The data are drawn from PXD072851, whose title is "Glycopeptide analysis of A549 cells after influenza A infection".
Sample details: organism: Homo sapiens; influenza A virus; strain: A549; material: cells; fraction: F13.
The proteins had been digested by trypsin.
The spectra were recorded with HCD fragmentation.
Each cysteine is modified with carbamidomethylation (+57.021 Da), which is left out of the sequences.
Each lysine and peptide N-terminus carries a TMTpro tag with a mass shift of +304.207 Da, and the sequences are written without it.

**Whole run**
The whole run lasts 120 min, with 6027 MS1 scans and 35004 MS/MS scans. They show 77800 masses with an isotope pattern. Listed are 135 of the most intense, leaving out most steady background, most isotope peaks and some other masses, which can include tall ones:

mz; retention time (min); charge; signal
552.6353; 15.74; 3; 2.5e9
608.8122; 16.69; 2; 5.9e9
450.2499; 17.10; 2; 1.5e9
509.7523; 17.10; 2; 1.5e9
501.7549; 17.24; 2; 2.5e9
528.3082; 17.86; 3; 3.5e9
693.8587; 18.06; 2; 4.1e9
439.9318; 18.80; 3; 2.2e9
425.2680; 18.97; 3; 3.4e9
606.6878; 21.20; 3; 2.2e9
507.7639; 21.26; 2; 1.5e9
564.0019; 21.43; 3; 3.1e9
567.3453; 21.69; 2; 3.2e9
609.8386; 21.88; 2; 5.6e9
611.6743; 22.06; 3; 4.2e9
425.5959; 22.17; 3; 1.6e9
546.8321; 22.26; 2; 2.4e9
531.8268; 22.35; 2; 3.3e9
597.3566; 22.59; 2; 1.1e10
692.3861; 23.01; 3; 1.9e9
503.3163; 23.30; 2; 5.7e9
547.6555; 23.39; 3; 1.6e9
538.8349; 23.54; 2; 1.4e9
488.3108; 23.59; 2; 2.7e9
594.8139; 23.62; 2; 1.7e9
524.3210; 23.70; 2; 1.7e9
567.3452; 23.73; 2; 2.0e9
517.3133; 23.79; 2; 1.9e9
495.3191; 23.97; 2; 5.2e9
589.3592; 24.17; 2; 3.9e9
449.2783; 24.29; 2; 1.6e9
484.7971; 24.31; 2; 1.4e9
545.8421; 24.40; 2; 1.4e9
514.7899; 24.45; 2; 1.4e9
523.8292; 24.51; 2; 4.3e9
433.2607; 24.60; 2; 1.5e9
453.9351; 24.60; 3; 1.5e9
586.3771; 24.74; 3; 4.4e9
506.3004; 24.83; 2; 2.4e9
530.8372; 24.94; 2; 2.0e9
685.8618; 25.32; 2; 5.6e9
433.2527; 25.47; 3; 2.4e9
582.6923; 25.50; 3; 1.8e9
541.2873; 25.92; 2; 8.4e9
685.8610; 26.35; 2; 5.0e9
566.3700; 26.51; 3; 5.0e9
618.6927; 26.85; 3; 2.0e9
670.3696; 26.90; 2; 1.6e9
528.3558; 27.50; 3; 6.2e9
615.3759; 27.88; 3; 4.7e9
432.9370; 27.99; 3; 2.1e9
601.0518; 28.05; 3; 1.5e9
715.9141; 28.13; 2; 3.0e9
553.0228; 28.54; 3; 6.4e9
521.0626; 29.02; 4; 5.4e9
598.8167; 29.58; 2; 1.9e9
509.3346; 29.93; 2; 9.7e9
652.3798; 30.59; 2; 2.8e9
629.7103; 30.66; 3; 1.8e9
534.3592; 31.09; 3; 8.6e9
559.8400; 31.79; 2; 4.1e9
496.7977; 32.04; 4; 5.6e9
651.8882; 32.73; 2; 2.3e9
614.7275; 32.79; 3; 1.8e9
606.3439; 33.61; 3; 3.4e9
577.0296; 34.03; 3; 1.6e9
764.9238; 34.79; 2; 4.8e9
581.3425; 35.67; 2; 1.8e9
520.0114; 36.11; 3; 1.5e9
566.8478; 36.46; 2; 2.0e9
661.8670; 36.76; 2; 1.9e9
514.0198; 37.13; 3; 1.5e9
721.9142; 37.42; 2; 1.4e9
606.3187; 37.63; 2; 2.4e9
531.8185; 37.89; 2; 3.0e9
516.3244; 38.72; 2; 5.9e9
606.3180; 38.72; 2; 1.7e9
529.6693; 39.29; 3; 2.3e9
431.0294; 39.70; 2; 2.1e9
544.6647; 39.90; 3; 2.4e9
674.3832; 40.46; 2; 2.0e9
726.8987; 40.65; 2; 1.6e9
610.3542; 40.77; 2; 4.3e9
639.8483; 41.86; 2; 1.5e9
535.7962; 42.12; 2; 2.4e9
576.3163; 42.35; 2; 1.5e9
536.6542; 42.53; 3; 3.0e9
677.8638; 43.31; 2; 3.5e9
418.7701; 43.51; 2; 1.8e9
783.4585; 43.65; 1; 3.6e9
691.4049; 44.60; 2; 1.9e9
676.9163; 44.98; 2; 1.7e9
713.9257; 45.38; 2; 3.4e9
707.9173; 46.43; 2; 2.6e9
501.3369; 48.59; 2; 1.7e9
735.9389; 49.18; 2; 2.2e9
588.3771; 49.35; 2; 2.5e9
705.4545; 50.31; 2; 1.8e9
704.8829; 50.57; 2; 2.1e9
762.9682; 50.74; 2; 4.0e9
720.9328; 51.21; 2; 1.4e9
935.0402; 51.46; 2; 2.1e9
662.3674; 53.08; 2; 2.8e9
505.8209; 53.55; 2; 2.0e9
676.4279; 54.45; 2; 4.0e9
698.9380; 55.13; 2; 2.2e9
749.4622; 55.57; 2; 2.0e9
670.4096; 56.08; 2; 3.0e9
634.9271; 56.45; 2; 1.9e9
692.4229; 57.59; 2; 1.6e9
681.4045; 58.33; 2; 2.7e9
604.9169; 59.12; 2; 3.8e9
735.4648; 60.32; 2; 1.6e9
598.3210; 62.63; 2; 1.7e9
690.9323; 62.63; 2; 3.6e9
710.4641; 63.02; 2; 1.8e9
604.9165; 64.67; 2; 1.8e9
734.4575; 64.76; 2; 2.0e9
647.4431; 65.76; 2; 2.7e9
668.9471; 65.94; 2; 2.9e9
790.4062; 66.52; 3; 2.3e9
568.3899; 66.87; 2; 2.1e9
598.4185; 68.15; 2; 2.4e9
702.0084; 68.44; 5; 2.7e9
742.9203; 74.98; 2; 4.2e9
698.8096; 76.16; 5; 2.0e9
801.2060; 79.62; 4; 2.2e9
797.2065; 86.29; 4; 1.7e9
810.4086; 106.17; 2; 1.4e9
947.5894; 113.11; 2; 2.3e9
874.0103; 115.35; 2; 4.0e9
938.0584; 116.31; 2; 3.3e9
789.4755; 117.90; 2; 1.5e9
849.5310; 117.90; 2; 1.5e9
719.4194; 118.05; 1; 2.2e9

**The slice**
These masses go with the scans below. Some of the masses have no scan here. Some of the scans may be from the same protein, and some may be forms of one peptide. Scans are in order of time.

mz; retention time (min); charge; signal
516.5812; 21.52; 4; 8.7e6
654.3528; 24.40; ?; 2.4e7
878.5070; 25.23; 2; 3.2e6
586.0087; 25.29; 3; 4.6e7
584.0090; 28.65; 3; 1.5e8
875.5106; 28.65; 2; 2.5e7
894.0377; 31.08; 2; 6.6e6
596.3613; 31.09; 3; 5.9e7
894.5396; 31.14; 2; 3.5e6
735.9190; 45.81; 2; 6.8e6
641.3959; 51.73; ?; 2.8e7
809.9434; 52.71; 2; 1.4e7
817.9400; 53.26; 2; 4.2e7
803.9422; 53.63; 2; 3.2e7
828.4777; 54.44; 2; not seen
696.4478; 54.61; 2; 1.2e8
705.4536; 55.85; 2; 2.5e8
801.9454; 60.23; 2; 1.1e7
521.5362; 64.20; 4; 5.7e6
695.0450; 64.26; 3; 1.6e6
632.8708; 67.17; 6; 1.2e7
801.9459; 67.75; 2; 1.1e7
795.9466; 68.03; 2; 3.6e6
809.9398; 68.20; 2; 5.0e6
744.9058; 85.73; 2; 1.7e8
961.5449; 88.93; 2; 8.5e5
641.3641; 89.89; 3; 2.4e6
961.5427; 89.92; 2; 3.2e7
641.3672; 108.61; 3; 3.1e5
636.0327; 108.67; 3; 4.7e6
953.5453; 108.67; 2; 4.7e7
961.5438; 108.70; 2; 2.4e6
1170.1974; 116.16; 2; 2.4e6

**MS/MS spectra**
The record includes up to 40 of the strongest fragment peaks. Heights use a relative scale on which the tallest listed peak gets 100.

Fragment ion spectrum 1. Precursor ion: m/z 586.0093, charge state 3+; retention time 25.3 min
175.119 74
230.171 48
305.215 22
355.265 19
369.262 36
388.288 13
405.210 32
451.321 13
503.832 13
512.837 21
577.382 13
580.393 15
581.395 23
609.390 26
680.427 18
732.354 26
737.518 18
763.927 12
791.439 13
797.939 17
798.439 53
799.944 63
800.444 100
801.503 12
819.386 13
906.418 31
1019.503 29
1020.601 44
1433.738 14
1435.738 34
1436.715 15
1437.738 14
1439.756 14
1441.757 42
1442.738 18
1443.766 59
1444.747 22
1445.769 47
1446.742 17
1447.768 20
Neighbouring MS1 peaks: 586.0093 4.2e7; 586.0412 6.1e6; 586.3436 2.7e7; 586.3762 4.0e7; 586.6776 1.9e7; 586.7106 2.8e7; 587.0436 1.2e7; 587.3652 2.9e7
Call: KISSPTETER, 99%
Annotation: 175.12 y1 +R, 405.21 y3 +TE, 732.35 y6 +PTE, 819.39 y7 +S, 906.42 y8 +S, 1019.50 y9 +I, 737.52 b1 +K, 369.26 b1²⁺, 512.84 b4²⁺ +ISS, 503.83 b4-H2O²⁺, 305.22 cleaved tag

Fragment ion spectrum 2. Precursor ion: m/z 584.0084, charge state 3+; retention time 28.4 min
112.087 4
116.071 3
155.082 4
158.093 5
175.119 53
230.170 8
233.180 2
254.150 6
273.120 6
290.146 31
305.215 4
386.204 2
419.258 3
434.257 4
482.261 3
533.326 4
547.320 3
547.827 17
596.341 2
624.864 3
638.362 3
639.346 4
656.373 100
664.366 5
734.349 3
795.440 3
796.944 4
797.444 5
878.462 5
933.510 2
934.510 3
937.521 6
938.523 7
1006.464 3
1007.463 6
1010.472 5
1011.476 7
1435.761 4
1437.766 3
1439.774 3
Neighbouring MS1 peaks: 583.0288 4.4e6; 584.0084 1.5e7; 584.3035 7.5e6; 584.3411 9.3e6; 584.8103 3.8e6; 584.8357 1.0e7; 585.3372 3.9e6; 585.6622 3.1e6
Call: NQKDPGVLDR, 99%
Annotation: 175.12 y1 +R, 290.15 y2 +D, 656.37 y6, 386.20 y7²⁺ +D, 419.26 b1 +N, 547.32 b2 +Q, 547.83 b4²⁺ +KD, 624.86 b6²⁺ +PG, 158.09 y1-NH3, 273.12 y2-NH3, 638.36 y6-H2O, 639.35 y6-NH3, 155.08 internal-PG, 254.15 internal-PGV, 482.26 internal-PGVLD, 112.09 R-NH3 immonium, 305.22 cleaved tag

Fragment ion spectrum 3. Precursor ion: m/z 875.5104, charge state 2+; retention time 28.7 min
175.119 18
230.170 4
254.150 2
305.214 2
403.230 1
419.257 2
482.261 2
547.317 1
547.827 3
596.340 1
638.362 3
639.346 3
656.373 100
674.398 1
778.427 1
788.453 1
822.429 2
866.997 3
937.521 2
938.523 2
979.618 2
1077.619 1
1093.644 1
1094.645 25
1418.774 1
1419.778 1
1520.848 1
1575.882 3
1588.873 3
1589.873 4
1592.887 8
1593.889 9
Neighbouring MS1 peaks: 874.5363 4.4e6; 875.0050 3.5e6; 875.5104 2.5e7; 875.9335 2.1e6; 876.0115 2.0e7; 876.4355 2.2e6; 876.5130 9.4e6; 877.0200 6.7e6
Same neutral mass as scan 2, in a different charge state and at about the same time. The peaks in common include scan 2's b1, b2, y1 and y6.
Call: NQKDPGVLDR, 99%
Annotation: 175.12 y1 +R, 403.23 y3 +LD, 656.37 y6 +PGV, 419.26 b1 +N, 547.32 b2 +Q, 979.62 b3 +K, 1094.65 b4 +D, 674.40 b7²⁺ +PGV, 788.45 b9²⁺ +LD, 638.36 y6-H2O, 639.35 y6-NH3, 1077.62 b4-NH3, 867.00 parent-NH3²⁺, 254.15 internal-PGV, 482.26 internal-PGVLD, 305.21 cleaved tag

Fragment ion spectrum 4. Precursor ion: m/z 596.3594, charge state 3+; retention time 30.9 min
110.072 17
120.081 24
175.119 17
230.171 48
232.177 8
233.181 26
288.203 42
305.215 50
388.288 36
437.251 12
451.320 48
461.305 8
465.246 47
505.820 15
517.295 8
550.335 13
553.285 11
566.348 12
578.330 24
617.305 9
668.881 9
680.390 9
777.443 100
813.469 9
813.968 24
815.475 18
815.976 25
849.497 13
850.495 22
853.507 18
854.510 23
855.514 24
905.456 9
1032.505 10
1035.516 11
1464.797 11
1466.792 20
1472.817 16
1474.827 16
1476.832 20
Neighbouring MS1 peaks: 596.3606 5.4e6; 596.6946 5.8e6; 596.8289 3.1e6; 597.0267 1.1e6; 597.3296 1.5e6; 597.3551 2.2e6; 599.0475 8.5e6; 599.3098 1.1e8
Call: CIKPNDK, 99%
Annotation: 451.32 y1 +K, 566.35 y2 +D, 680.39 y3 +N, 777.44 y4 +P, 465.25 b1 +C, 578.33 b2 +I, 505.82 b3²⁺ +K, 668.88 b6²⁺ +PND, 437.25 a1, 550.34 a2, 305.22 cleaved tag

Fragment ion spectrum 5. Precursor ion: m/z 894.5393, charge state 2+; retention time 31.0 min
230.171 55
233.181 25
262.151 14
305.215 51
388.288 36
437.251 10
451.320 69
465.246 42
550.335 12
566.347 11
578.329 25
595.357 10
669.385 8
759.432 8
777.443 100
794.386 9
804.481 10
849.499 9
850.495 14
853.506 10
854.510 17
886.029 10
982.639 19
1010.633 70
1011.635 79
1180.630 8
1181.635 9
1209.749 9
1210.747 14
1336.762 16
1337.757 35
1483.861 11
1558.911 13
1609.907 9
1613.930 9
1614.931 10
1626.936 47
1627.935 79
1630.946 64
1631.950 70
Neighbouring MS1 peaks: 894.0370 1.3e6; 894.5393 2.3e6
Call: CIKPNDK as its M+1 isotope, 95%
Annotation: 451.32 y1 +K, 566.35 y2 +D, 777.44 y4 +PN, 1209.75 y5 +K, 465.25 b1 +C, 578.33 b2 +I, 1010.63 b3 +K, 1336.76 b6 +PND, 759.43 y4-H2O, 437.25 a1, 550.34 a2, 982.64 a3, 305.22 cleaved tag, 1011.64 b3 isotope, 1210.75 y5 isotope, 1337.76 b6 isotope

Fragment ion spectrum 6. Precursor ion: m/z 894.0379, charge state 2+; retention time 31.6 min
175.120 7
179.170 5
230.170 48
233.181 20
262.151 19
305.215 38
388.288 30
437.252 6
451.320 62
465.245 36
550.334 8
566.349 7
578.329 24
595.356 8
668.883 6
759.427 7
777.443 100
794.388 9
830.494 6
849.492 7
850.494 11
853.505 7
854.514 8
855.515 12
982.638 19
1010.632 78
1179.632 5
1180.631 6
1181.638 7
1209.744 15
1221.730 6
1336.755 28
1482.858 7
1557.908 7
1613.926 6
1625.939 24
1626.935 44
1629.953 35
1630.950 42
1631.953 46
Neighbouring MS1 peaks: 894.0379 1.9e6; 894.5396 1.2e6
Same neutral mass as scan 4, at another charge. The peaks in common include scan 4's b1, b2, b6²⁺, y1, y2 and y4.
Call: CIKPNDK, 98%
Annotation: 451.32 y1 +K, 566.35 y2 +D, 777.44 y4 +PN, 1209.74 y5 +K, 465.25 b1 +C, 578.33 b2 +I, 1010.63 b3 +K, 1221.73 b5 +PN, 1336.76 b6 +D, 668.88 b6²⁺, 759.43 y4-H2O, 437.25 a1, 550.33 a2, 982.64 a3, 305.22 cleaved tag

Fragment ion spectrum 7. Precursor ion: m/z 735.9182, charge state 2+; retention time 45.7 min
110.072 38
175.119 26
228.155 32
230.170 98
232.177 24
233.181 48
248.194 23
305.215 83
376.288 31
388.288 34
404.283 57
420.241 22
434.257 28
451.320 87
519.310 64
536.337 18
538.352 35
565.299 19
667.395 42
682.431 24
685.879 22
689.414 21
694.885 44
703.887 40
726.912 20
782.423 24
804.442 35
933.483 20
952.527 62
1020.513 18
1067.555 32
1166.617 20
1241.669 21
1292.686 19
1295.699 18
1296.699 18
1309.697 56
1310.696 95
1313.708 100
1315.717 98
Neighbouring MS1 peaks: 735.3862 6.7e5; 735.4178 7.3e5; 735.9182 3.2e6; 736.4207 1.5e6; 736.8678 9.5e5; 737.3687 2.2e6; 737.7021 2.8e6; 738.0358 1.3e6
Call: VN(+0.98)GLDESK, 99%
Annotation: 451.32 y1 +K, 538.35 y2 +S, 667.40 y3 +E, 782.42 y4 +D, 952.53 y6 +GL, 1067.56 y7 +N(+0.98), 404.28 b1 +V, 519.31 b2 +N(+0.98), 689.41 b4 +GL, 804.44 b5 +D, 933.48 b6 +E, 1020.51 b7 +S, 376.29 a1, 726.91 parent-H2O²⁺, 305.22 cleaved tag

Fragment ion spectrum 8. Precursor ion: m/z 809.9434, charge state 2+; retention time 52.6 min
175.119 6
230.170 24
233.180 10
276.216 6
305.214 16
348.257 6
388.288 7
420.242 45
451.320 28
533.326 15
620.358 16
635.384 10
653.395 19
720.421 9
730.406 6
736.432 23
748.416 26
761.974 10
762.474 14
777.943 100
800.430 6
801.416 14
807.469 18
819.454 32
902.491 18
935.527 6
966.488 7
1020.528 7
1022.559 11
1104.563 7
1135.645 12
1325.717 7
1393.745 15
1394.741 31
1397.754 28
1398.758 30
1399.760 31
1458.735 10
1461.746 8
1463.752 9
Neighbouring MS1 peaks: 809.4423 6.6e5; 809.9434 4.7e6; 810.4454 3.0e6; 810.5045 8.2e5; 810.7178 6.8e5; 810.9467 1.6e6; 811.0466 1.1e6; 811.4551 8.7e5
Call: DLSQAM(+15.99)W(+15.99)K, 90%
Annotation: 451.32 y1 +K, 653.40 y2 +W(+15.99), 800.43 y3 +M(+15.99), 420.24 b1 +D, 533.33 b2 +L, 620.36 b3 +S, 748.42 b4 +Q, 819.45 b5 +A, 966.49 b6 +M(+15.99), 635.38 y2-H2O, 736.43 y3-CH4SO, 807.47 y4-CH4SO, 935.53 y5-CH4SO, 1022.56 y6-CH4SO, 1135.65 y7-CH4SO, 730.41 b4-H2O, 902.49 b6-CH4SO, 1104.56 b7-CH4SO, 720.42 a4, 777.94 parent-CH4SO²⁺, 305.21 cleaved tag

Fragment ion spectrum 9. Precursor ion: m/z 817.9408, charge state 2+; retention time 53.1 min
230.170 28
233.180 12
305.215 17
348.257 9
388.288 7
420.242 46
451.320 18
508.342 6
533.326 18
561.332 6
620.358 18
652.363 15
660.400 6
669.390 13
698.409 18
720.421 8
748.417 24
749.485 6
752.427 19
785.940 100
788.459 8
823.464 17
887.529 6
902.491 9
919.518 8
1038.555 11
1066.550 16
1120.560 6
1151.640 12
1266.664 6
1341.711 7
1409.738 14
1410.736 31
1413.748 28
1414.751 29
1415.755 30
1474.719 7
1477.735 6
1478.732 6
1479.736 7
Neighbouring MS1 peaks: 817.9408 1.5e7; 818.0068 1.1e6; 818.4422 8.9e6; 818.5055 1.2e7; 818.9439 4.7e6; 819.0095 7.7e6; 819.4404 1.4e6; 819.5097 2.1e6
Against scan 8, the neutral mass is about 15.99 Da heavier. The peaks in common include scan 8's b1, b2, b3, b4 and y1. Shifted by that mass: scan 8's y2 to 669.39.
Call: DLSQAM(+15.99)W(+31.99)K, 90%
Annotation: 451.32 y1 +K, 669.39 y2 +W(+31.99), 420.24 b1 +D, 533.33 b2 +L, 620.36 b3 +S, 748.42 b4 +Q, 652.36 y2-NH3, 752.43 y3-CH4SO, 823.46 y4-CH4SO, 1038.56 y6-CH4SO, 1151.64 y7-CH4SO, 902.49 b6-CH4SO, 1120.56 b7-CH4SO, 720.42 a4, 785.94 parent-CH4SO²⁺, 305.22 cleaved tag

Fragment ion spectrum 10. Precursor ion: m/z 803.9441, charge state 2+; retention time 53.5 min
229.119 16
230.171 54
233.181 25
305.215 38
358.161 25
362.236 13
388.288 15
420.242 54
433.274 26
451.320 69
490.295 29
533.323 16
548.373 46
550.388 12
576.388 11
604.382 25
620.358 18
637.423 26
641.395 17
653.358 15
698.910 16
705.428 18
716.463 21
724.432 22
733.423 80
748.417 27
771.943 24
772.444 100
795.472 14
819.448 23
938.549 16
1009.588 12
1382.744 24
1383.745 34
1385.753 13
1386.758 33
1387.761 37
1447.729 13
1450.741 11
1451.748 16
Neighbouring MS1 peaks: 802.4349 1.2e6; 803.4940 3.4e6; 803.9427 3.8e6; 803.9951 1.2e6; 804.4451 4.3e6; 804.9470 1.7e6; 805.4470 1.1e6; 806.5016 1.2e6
Compared with scan 8, the neutral mass is about 12.00 Da lighter. The peaks in common include that scan's b1, b2, b3, b4, b5 and y1. Moved by the same mass: that scan's y2 to 641.40.
Call: DLSQAM(+15.99)W(+3.99)K, 90%
Annotation: 451.32 y1 +K, 641.40 y2 +W(+3.99), 420.24 b1 +D, 533.32 b2 +L, 620.36 b3 +S, 748.42 b4 +Q, 819.45 b5 +A, 724.43 y3-CH4SO, 795.47 y4-CH4SO, 771.94 parent-CH4SO²⁺, 305.22 cleaved tag

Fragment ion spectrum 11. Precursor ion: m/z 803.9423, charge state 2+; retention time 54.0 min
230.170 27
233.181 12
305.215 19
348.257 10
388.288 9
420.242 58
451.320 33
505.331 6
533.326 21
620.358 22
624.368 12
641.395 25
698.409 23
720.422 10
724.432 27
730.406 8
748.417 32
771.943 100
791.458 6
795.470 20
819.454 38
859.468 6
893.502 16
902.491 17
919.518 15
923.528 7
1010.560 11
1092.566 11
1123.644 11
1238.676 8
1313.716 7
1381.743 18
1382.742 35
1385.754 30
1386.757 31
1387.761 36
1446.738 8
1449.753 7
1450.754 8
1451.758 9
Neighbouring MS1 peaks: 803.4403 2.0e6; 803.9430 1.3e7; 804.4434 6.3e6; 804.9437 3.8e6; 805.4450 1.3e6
The same precursor as scan 10. The peaks in common include that scan's b1, b2, b3, b4, b5, y1 and y2.
Call: DLSQAM(+15.99)W(+3.99)K, 90%
Annotation: 451.32 y1 +K, 641.40 y2 +W(+3.99), 859.47 y4 +AM(+15.99), 420.24 b1 +D, 533.33 b2 +L, 620.36 b3 +S, 748.42 b4 +Q, 819.45 b5 +A, 624.37 y2-NH3, 724.43 y3-CH4SO, 795.47 y4-CH4SO, 923.53 y5-CH4SO, 1010.56 y6-CH4SO, 1123.64 y7-CH4SO, 730.41 b4-H2O, 902.49 b6-CH4SO, 1092.57 b7-CH4SO, 505.33 a2, 720.42 a4, 791.46 a5, 771.94 parent-CH4SO²⁺, 305.22 cleaved tag

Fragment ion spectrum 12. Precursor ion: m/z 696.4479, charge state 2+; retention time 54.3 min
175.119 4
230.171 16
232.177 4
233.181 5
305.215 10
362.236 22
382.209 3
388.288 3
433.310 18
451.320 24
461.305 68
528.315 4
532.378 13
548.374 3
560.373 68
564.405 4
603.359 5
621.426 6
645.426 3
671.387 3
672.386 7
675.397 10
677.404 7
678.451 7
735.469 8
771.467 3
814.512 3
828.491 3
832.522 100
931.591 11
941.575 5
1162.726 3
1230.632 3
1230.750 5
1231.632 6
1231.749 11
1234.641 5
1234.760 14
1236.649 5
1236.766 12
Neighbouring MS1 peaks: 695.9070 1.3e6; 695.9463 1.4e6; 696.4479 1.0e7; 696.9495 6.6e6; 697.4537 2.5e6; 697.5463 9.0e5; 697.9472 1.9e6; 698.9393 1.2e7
Call: GVVPGGGLK, 99%
Annotation: 451.32 y1 +K, 564.41 y2 +L, 621.43 y3 +G, 678.45 y4 +G, 735.47 y5 +G, 832.52 y6 +P, 931.59 y7 +V, 362.24 b1 +G, 461.31 b2 +V, 560.37 b3 +V, 771.47 b6 +PGG, 828.49 b7 +G, 941.58 b8 +L, 433.31 a2, 532.38 a3, 382.21 internal-PGGGL, 305.22 cleaved tag

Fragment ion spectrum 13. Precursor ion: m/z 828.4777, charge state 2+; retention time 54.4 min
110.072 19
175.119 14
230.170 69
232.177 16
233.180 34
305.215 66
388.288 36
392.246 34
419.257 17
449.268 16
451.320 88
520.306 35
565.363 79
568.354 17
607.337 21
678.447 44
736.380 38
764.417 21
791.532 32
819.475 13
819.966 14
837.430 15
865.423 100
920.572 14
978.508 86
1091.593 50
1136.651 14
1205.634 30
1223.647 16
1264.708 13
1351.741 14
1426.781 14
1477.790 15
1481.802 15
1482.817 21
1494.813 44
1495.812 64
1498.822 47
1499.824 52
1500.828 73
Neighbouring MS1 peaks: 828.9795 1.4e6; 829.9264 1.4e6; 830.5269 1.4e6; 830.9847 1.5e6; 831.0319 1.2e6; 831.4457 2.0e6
Call: SGASEELLNK, 99%
Annotation: 451.32 y1 +K, 565.36 y2 +N, 678.45 y3 +L, 791.53 y4 +L, 920.57 y5 +E, 1136.65 y7 +SE, 1264.71 y9 +GA, 392.25 b1 +S, 449.27 b2 +G, 520.31 b3 +A, 607.34 b4 +S, 736.38 b5 +E, 865.42 b6 +E, 978.51 b7 +L, 1091.59 b8 +L, 1205.63 b9 +N, 837.43 a6, 819.48 parent-H2O²⁺, 819.97 parent-NH3²⁺, 305.22 cleaved tag

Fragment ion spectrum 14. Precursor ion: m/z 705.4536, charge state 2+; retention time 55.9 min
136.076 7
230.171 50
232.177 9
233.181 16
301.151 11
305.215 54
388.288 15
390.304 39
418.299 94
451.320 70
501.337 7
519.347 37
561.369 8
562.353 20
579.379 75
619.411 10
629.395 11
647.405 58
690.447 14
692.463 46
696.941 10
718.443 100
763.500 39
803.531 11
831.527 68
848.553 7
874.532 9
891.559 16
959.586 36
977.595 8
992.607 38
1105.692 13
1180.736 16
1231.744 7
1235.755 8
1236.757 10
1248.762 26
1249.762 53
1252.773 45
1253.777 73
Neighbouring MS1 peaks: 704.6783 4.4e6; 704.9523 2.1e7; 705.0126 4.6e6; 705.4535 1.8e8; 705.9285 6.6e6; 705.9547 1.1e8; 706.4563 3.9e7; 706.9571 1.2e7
Call: LTQAIQK, 50% / ITQALQK, 50%
The I/L forms fit the peaks equally well.
Annotation (top candidate): 451.32 y1 +K, 579.38 y2 +Q, 692.46 y3 +I, 763.50 y4 +A, 891.56 y5 +Q, 992.61 y6 +T, 418.30 b1 +L, 519.35 b2 +T, 647.41 b3 +Q, 718.44 b4 +A, 831.53 b5 +I, 959.59 b6 +Q, 561.37 y2-H2O, 562.35 y2-NH3, 874.53 y5-NH3, 501.34 b2-H2O, 629.40 b3-H2O, 390.30 a1, 619.41 a3, 690.45 a4, 803.53 a5, 696.94 parent-NH3²⁺, 301.15 internal-TQA, 305.22 cleaved tag

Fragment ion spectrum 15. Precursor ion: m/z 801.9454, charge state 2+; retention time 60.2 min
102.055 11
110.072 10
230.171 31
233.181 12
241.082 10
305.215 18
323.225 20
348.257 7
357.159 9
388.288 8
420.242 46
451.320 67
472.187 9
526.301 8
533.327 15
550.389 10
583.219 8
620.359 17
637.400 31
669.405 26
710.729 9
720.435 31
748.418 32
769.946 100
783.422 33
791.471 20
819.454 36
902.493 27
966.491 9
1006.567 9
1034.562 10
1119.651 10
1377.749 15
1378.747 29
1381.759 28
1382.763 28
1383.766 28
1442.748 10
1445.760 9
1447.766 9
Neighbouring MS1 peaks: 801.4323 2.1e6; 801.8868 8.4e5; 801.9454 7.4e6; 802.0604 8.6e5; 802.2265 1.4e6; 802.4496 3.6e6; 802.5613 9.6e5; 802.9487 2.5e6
Relative to scan 8, this peptide measures about 16.00 Da lighter. The peaks in common include scan 8's b1, b2, b3, b4, b5, b6 and y1. Shifted by that mass: that scan's y2 to 637.40.
Call: DLSQAM(+15.99)WK, 99%
Annotation: 451.32 y1 +K, 637.40 y2 +W, 420.24 b1 +D, 533.33 b2 +L, 620.36 b3 +S, 748.42 b4 +Q, 819.45 b5 +A, 966.49 b6 +M(+15.99), 720.44 y3-CH4SO, 791.47 y4-CH4SO, 1006.57 y6-CH4SO, 1119.65 y7-CH4SO, 902.49 b6-CH4SO, 769.95 parent-CH4SO²⁺, 305.22 cleaved tag

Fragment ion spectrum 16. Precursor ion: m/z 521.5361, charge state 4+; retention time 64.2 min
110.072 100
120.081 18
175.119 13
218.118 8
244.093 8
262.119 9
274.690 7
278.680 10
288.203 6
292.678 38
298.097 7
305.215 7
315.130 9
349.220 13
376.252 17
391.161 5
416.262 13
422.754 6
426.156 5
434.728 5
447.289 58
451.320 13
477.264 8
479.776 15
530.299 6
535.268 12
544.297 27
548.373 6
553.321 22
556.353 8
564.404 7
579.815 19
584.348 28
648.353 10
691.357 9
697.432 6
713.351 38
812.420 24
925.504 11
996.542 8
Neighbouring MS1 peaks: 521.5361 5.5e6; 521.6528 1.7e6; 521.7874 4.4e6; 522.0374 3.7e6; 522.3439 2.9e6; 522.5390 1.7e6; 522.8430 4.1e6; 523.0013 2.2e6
Call: AAHIFNEALVCHQIR, 99%
Annotation: 175.12 y1 +R, 288.20 y2 +I, 416.26 y3 +Q, 553.32 y4 +H, 713.35 y5 +C, 812.42 y6 +V, 925.50 y7 +L, 996.54 y8 +A, 376.25 b1 +A, 447.29 b2 +A, 584.35 b3 +H, 292.68 b3²⁺, 697.43 b4 +I, 349.22 b4²⁺, 422.75 b5²⁺ +F, 479.78 b6²⁺ +N, 544.30 b7²⁺ +E, 579.82 b8²⁺ +A, 556.35 a3, 244.09 internal-NE, 262.12 internal-FN, 298.10 internal-CH, 315.13 internal-NEA, 391.16 internal-FNE, 426.16 internal-CHQ, 110.07 H immonium, 120.08 F immonium, 305.22 cleaved tag

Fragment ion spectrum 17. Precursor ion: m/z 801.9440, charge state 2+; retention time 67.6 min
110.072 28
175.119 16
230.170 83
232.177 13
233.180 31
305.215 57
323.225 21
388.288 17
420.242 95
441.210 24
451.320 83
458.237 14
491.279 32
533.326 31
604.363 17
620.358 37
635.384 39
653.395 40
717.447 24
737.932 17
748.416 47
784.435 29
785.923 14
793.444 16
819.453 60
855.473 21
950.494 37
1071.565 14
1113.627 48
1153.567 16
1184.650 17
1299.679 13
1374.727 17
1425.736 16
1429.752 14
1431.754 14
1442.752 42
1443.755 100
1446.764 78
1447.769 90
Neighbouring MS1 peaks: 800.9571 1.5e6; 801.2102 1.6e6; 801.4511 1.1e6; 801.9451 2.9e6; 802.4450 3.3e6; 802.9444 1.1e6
The same precursor as scan 15, but 7 min later. A modification may sit on another residue here, which would move the fragments between the two sites. Recurring here: that scan's b1, b2, b3, b4, b5 and y1.
Call: DLSQAMW(+15.99)K, 98%
Annotation: 451.32 y1 +K, 653.40 y2 +W(+15.99), 784.44 y3 +M, 855.47 y4 +A, 420.24 b1 +D, 533.33 b2 +L, 620.36 b3 +S, 748.42 b4 +Q, 819.45 b5 +A, 950.49 b6 +M, 635.38 y2-H2O, 305.22 cleaved tag

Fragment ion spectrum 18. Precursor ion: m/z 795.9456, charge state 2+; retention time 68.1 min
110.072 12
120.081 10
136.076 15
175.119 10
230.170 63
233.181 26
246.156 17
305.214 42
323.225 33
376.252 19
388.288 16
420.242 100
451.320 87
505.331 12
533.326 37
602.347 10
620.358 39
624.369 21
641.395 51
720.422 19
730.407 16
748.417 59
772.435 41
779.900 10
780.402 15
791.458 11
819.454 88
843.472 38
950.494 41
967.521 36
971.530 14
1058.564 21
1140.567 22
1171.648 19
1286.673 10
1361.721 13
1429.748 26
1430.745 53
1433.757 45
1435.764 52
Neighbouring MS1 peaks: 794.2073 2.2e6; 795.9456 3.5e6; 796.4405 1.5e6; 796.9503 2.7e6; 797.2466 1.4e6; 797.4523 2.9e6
Against scan 11, the neutral mass is about 15.99 Da lighter. The peaks in common include that scan's b1, b2, b3, b4, b5, y1 and y2. Moved by the same mass: scan 11's y4 to 843.47.
Call: DLSQAMW(+3.99)K, 90%
Annotation: 451.32 y1 +K, 641.40 y2 +W(+3.99), 772.44 y3 +M, 843.47 y4 +A, 971.53 y5 +Q, 1058.56 y6 +S, 1171.65 y7 +L, 420.24 b1 +D, 533.33 b2 +L, 620.36 b3 +S, 748.42 b4 +Q, 819.45 b5 +A, 950.49 b6 +M, 1140.57 b7 +W(+3.99), 624.37 y2-NH3, 602.35 b3-H2O, 730.41 b4-H2O, 505.33 a2, 720.42 a4, 791.46 a5, 305.21 cleaved tag

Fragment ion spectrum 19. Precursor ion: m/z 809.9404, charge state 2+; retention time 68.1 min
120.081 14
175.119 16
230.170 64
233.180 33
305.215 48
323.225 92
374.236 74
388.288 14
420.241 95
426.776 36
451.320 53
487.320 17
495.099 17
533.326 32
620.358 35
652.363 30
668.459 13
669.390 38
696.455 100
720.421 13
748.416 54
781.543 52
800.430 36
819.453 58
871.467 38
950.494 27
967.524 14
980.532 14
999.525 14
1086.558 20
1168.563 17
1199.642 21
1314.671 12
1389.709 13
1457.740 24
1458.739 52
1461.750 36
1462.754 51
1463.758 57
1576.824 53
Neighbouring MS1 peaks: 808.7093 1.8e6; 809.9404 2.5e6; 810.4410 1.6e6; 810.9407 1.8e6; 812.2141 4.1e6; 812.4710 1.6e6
Against scan 9, the neutral mass is about 16.00 Da lighter. Recurring here: scan 9's b1, b2, b3, b4, y1 and y2.
Call: DLSQAMW(+31.99)K, 90%
Annotation: 451.32 y1 +K, 669.39 y2 +W(+31.99), 800.43 y3 +M, 871.47 y4 +A, 999.53 y5 +Q, 1086.56 y6 +S, 1199.64 y7 +L, 420.24 b1 +D, 533.33 b2 +L, 620.36 b3 +S, 748.42 b4 +Q, 819.45 b5 +A, 950.49 b6 +M, 1168.56 b7 +W(+31.99), 652.36 y2-NH3, 720.42 a4, 305.22 cleaved tag

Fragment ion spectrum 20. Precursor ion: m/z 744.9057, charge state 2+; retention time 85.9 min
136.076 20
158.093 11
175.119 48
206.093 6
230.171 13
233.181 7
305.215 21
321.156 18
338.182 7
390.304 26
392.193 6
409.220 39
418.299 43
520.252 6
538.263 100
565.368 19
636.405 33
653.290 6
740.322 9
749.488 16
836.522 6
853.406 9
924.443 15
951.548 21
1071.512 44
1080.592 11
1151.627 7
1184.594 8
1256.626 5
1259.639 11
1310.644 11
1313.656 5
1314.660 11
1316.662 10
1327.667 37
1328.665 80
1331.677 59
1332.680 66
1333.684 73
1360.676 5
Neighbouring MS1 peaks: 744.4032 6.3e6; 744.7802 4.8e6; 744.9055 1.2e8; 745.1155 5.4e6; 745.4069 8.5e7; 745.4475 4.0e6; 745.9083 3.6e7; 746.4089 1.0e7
Call: IFALSDEAYR, 99%
Annotation: 175.12 y1 +R, 338.18 y2 +Y, 409.22 y3 +A, 538.26 y4 +E, 653.29 y5 +D, 740.32 y6 +S, 853.41 y7 +L, 924.44 y8 +A, 1071.51 y9 +F, 418.30 b1 +I, 565.37 b2 +F, 636.41 b3 +A, 749.49 b4 +L, 836.52 b5 +S, 951.55 b6 +D, 1080.59 b7 +E, 1151.63 b8 +A, 158.09 y1-NH3, 321.16 y2-NH3, 392.19 y3-NH3, 520.25 y4-H2O, 390.30 a1, 136.08 Y immonium, 305.22 cleaved tag

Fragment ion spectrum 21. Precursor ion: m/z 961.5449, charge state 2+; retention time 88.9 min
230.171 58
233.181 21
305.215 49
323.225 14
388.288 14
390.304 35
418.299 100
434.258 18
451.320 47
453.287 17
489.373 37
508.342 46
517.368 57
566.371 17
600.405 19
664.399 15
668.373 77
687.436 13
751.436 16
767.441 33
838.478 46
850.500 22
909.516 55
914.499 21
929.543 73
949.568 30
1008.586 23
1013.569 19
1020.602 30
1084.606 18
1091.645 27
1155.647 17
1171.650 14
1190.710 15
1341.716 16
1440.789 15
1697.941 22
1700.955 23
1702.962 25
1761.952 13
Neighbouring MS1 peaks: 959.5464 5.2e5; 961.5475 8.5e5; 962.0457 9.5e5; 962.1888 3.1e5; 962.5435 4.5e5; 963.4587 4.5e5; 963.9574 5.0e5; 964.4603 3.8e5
Call: LVM(+15.99)SYVAAVCGK, 99%
Annotation: 451.32 y1 +K, 508.34 y2 +G, 668.37 y3 +C, 767.44 y4 +V, 838.48 y5 +A, 909.52 y6 +A, 1008.59 y7 +V, 1171.65 y8 +Y, 418.30 b1 +L, 517.37 b2 +V, 664.40 b3 +M(+15.99), 751.44 b4 +S, 914.50 b5 +Y, 1013.57 b6 +V, 1084.61 b7 +A, 1155.65 b8 +A, 1341.72 y10-CH4SO, 1440.79 y11-CH4SO, 600.41 b3-CH4SO, 687.44 b4-CH4SO, 850.50 b5-CH4SO, 949.57 b6-CH4SO, 1020.60 b7-CH4SO, 1091.65 b8-CH4SO, 1190.71 b9-CH4SO, 390.30 a1, 489.37 a2, 929.54 parent-CH4SO²⁺, 305.22 cleaved tag

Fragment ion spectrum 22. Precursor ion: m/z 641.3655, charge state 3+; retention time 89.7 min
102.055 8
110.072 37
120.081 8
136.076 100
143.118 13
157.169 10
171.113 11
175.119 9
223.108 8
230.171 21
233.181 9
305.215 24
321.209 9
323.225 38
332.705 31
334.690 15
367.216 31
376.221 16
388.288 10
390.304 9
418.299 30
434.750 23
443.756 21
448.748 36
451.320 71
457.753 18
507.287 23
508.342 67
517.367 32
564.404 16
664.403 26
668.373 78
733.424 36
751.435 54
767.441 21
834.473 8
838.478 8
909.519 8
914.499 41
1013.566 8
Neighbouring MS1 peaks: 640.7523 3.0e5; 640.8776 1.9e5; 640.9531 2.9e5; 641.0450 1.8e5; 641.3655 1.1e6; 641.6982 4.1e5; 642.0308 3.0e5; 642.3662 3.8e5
Same neutral mass as scan 21, at another charge. Shared peaks include scan 21's b5, b6, y1, y2, y3, y4, y5 and y6.
Call: LVM(+15.99)SYVAAVCGK, 99%
Annotation: 451.32 y1 +K, 508.34 y2 +G, 668.37 y3 +C, 334.69 y3²⁺, 767.44 y4 +V, 838.48 y5 +A, 909.52 y6 +A, 418.30 b1 +L, 517.37 b2 +V, 664.40 b3 +M(+15.99), 751.44 b4 +S, 914.50 b5 +Y, 1013.57 b6 +V, 733.42 b4-H2O, 390.30 a1, 143.12 internal-VA-CO, 171.11 internal-VA, 136.08 Y immonium, 305.22 cleaved tag

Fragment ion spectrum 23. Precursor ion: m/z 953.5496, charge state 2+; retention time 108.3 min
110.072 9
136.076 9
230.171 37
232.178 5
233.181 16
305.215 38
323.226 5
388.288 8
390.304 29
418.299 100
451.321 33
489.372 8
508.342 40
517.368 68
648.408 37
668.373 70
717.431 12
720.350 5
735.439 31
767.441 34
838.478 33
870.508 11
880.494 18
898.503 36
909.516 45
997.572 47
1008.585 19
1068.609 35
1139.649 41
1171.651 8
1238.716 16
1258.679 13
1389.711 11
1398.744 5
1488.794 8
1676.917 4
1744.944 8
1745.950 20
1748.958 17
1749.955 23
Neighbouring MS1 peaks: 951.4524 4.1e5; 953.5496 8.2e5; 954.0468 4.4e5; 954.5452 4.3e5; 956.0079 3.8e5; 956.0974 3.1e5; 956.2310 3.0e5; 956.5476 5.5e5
Against scan 22, this peptide measures about 15.99 Da lighter. Recurring here: that scan's b1, b2, y1, y2, y3, y4, y5 and y6. Shifted by that mass: that scan's b3 to 648.41, b4 to 735.44, b5 to 898.50, b6 to 997.57.
Call: LVMSYVAAVCGK, 90%
Annotation: 451.32 y1 +K, 508.34 y2 +G, 668.37 y3 +C, 767.44 y4 +V, 838.48 y5 +A, 909.52 y6 +A, 1008.59 y7 +V, 1171.65 y8 +Y, 1258.68 y9 +S, 1389.71 y10 +M, 1488.79 y11 +V, 418.30 b1 +L, 517.37 b2 +V, 648.41 b3 +M, 735.44 b4 +S, 898.50 b5 +Y, 997.57 b6 +V, 1068.61 b7 +A, 1139.65 b8 +A, 1238.72 b9 +V, 1398.74 b10 +C, 717.43 b4-H2O, 880.49 b5-H2O, 390.30 a1, 489.37 a2, 870.51 a5, 136.08 Y immonium, 305.22 cleaved tag

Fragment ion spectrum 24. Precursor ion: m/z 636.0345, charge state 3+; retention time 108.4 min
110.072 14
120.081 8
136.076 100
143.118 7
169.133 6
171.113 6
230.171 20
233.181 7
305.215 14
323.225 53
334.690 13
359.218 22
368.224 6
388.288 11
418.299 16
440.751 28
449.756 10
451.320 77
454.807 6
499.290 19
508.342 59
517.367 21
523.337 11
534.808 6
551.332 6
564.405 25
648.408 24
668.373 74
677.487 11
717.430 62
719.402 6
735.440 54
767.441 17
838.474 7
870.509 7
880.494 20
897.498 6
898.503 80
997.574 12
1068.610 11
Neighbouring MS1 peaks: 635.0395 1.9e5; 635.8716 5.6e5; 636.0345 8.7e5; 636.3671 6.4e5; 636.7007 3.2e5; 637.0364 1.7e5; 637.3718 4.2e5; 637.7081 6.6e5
Same neutral mass as scan 23, in a different charge state and at about the same time. The peaks in common include scan 23's b5, b6, b7, y1, y2, y3, y4 and y5.
Call: LVMSYVAAVCGK, 99%
Annotation: 451.32 y1 +K, 508.34 y2 +G, 668.37 y3 +C, 334.69 y3²⁺, 767.44 y4 +V, 838.47 y5 +A, 418.30 b1 +L, 517.37 b2 +V, 648.41 b3 +M, 735.44 b4 +S, 898.50 b5 +Y, 997.57 b6 +V, 1068.61 b7 +A, 717.43 b4-H2O, 880.49 b5-H2O, 870.51 a5, 143.12 internal-VA-CO, 171.11 internal-VA, 136.08 Y immonium, 305.22 cleaved tag

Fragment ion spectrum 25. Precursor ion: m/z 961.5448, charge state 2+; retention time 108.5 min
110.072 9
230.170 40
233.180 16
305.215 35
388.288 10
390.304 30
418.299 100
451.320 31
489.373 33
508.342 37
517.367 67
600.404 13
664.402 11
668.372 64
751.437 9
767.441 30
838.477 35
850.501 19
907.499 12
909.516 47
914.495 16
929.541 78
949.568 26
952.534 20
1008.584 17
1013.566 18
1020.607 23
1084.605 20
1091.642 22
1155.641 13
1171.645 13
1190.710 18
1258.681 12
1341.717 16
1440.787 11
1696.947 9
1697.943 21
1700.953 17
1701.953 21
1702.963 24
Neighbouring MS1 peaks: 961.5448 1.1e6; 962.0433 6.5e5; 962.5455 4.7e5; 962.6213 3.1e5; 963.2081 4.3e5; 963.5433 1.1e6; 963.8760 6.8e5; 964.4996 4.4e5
The same precursor as scan 21, but 20 min later. Recurring here: scan 21's y1, y2, y3, y4, y5, y6, y7 and y8.
Call: LVM(+15.99)SYVAAVCGK, 99%
Annotation: 451.32 y1 +K, 508.34 y2 +G, 668.37 y3 +C, 767.44 y4 +V, 838.48 y5 +A, 909.52 y6 +A, 1008.58 y7 +V, 1171.65 y8 +Y, 1258.68 y9 +S, 418.30 b1 +L, 517.37 b2 +V, 664.40 b3 +M(+15.99), 751.44 b4 +S, 914.50 b5 +Y, 1013.57 b6 +V, 1084.61 b7 +A, 1155.64 b8 +A, 1341.72 y10-CH4SO, 1440.79 y11-CH4SO, 600.40 b3-CH4SO, 850.50 b5-CH4SO, 949.57 b6-CH4SO, 1020.61 b7-CH4SO, 1091.64 b8-CH4SO, 1190.71 b9-CH4SO, 390.30 a1, 489.37 a2, 929.54 parent-CH4SO²⁺, 952.53 parent-H2O²⁺, 305.22 cleaved tag

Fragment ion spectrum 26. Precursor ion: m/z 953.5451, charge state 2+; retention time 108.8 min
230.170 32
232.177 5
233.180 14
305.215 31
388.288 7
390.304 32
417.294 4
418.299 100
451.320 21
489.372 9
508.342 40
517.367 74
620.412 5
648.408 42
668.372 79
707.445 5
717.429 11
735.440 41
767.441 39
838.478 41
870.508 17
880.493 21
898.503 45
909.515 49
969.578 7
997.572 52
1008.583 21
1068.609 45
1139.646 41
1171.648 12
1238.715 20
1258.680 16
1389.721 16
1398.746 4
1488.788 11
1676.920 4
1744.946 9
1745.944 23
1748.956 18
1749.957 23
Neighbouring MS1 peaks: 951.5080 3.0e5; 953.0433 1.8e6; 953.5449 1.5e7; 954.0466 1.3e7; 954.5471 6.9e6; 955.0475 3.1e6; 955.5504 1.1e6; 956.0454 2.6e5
Same neutral mass as scan 24, at another charge and at about the same time. Recurring here: that scan's b5, b6, b7, y1, y2, y3, y4 and y5.
Call: LVMSYVAAVCGK, 99%
Annotation: 451.32 y1 +K, 508.34 y2 +G, 668.37 y3 +C, 767.44 y4 +V, 838.48 y5 +A, 909.52 y6 +A, 1008.58 y7 +V, 1171.65 y8 +Y, 1258.68 y9 +S, 1389.72 y10 +M, 1488.79 y11 +V, 418.30 b1 +L, 517.37 b2 +V, 648.41 b3 +M, 735.44 b4 +S, 898.50 b5 +Y, 997.57 b6 +V, 1068.61 b7 +A, 1139.65 b8 +A, 1238.72 b9 +V, 1398.75 b10 +C, 717.43 b4-H2O, 880.49 b5-H2O, 390.30 a1, 489.37 a2, 620.41 a3, 707.45 a4, 870.51 a5, 969.58 a6, 305.22 cleaved tag

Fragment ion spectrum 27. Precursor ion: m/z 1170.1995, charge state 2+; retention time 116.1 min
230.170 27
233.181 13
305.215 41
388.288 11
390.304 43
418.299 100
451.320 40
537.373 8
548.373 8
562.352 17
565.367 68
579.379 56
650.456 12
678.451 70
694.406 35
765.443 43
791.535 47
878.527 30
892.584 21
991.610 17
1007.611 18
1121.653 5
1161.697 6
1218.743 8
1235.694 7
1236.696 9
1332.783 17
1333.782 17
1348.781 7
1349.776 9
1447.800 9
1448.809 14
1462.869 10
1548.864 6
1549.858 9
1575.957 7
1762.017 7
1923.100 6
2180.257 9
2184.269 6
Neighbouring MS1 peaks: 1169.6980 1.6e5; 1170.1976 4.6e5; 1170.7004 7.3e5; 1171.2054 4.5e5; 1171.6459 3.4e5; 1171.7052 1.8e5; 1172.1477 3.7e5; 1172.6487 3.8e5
Call: IFLLTN(+0.98)NNLLLADQK, 99%
Annotation: 451.32 y1 +K, 579.38 y2 +Q, 694.41 y3 +D, 765.44 y4 +A, 878.53 y5 +L, 991.61 y6 +L, 1218.74 y8 +NL, 1332.78 y9 +N, 1447.80 y10 +N(+0.98), 1548.86 y11 +T, 418.30 b1 +I, 565.37 b2 +F, 678.45 b3 +L, 791.54 b4 +L, 892.58 b5 +T, 1007.61 b6 +N(+0.98), 1121.65 b7 +N, 1235.69 b8 +N, 1348.78 b9 +L, 562.35 y2-NH3, 390.30 a1, 537.37 a2, 650.46 a3, 305.22 cleaved tag, 1236.70 b8 isotope, 1333.78 y9 isotope, 1349.78 b9 isotope, 1448.81 y10 isotope, 1549.86 y11 isotope

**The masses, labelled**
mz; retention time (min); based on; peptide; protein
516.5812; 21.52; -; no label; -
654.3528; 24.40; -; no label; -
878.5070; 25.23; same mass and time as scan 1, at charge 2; KISSPTETER; S100A11
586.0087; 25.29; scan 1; KISSPTETER; S100A11
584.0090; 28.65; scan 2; NQKDPGVLDR; S100A11
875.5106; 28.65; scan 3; NQKDPGVLDR; S100A11
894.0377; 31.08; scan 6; CIKPNDK; MYO1B (or a close relative)
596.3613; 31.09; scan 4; CIKPNDK; MYO1B (or a close relative)
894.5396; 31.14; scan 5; CIKPNDK as its M+1 isotope; MYO1B (or a close relative)
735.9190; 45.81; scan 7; VN(+0.98)GLDESK; MYO1B
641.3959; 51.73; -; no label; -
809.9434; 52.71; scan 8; DLSQAM(+15.99)W(+15.99)K; MYO1B
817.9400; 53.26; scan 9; DLSQAM(+15.99)W(+31.99)K; MYO1B
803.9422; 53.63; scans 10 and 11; DLSQAM(+15.99)W(+3.99)K; MYO1B
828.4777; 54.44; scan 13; SGASEELLNK; MYO1B
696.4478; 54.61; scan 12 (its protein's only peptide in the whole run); GVVPGGGLK; EIF3J (rests on one peptide)
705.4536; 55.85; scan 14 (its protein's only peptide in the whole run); LTQAIQK (I or L uncertain); MRPS18B (or a close relative) (rests on one peptide)
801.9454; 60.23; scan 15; DLSQAM(+15.99)WK; MYO1B
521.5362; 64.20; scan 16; AAHIFNEALVCHQIR; MYO1B
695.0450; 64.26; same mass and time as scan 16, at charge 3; AAHIFNEALVCHQIR; MYO1B
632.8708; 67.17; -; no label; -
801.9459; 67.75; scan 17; DLSQAMW(+15.99)K; MYO1B
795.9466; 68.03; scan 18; DLSQAMW(+3.99)K; MYO1B
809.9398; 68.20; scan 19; DLSQAMW(+31.99)K; MYO1B
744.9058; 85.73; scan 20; IFALSDEAYR; MYO1B
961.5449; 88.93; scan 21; LVM(+15.99)SYVAAVCGK; MYO1B (or a close relative)
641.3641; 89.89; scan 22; LVM(+15.99)SYVAAVCGK; MYO1B (or a close relative)
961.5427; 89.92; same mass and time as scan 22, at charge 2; LVM(+15.99)SYVAAVCGK; MYO1B (or a close relative)
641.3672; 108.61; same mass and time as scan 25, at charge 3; LVM(+15.99)SYVAAVCGK; MYO1B (or a close relative)
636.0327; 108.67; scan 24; LVMSYVAAVCGK; MYO1B (or a close relative)
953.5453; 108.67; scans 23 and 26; LVMSYVAAVCGK; MYO1B (or a close relative)
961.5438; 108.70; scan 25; LVM(+15.99)SYVAAVCGK; MYO1B (or a close relative)
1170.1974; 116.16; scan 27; IFLLTN(+0.98)NNLLLADQK; MYO1B

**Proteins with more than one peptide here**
- Scans 1, 2 and 3: 2 peptides of Protein S100-A11 (S100A11, P31949). These scans cover residues 3-12 and 53-62 of its 105 residues.
- Scans 4, 5, 6, 7, 8, 9, 10, 11, 13, 15, 16, 17, 18, 19, 20, 21, 22, 23, 24, 25, 26 and 27: 8 peptides of Unconventional myosin-Ib (MYO1B, O43795). These scans cover residues 84-93, 120-131, 213-222, 292-299, 537-544, 595-601, 603-617 and 1007-1021 of its 1136 residues. 2 of the peptides could also come from a close relative.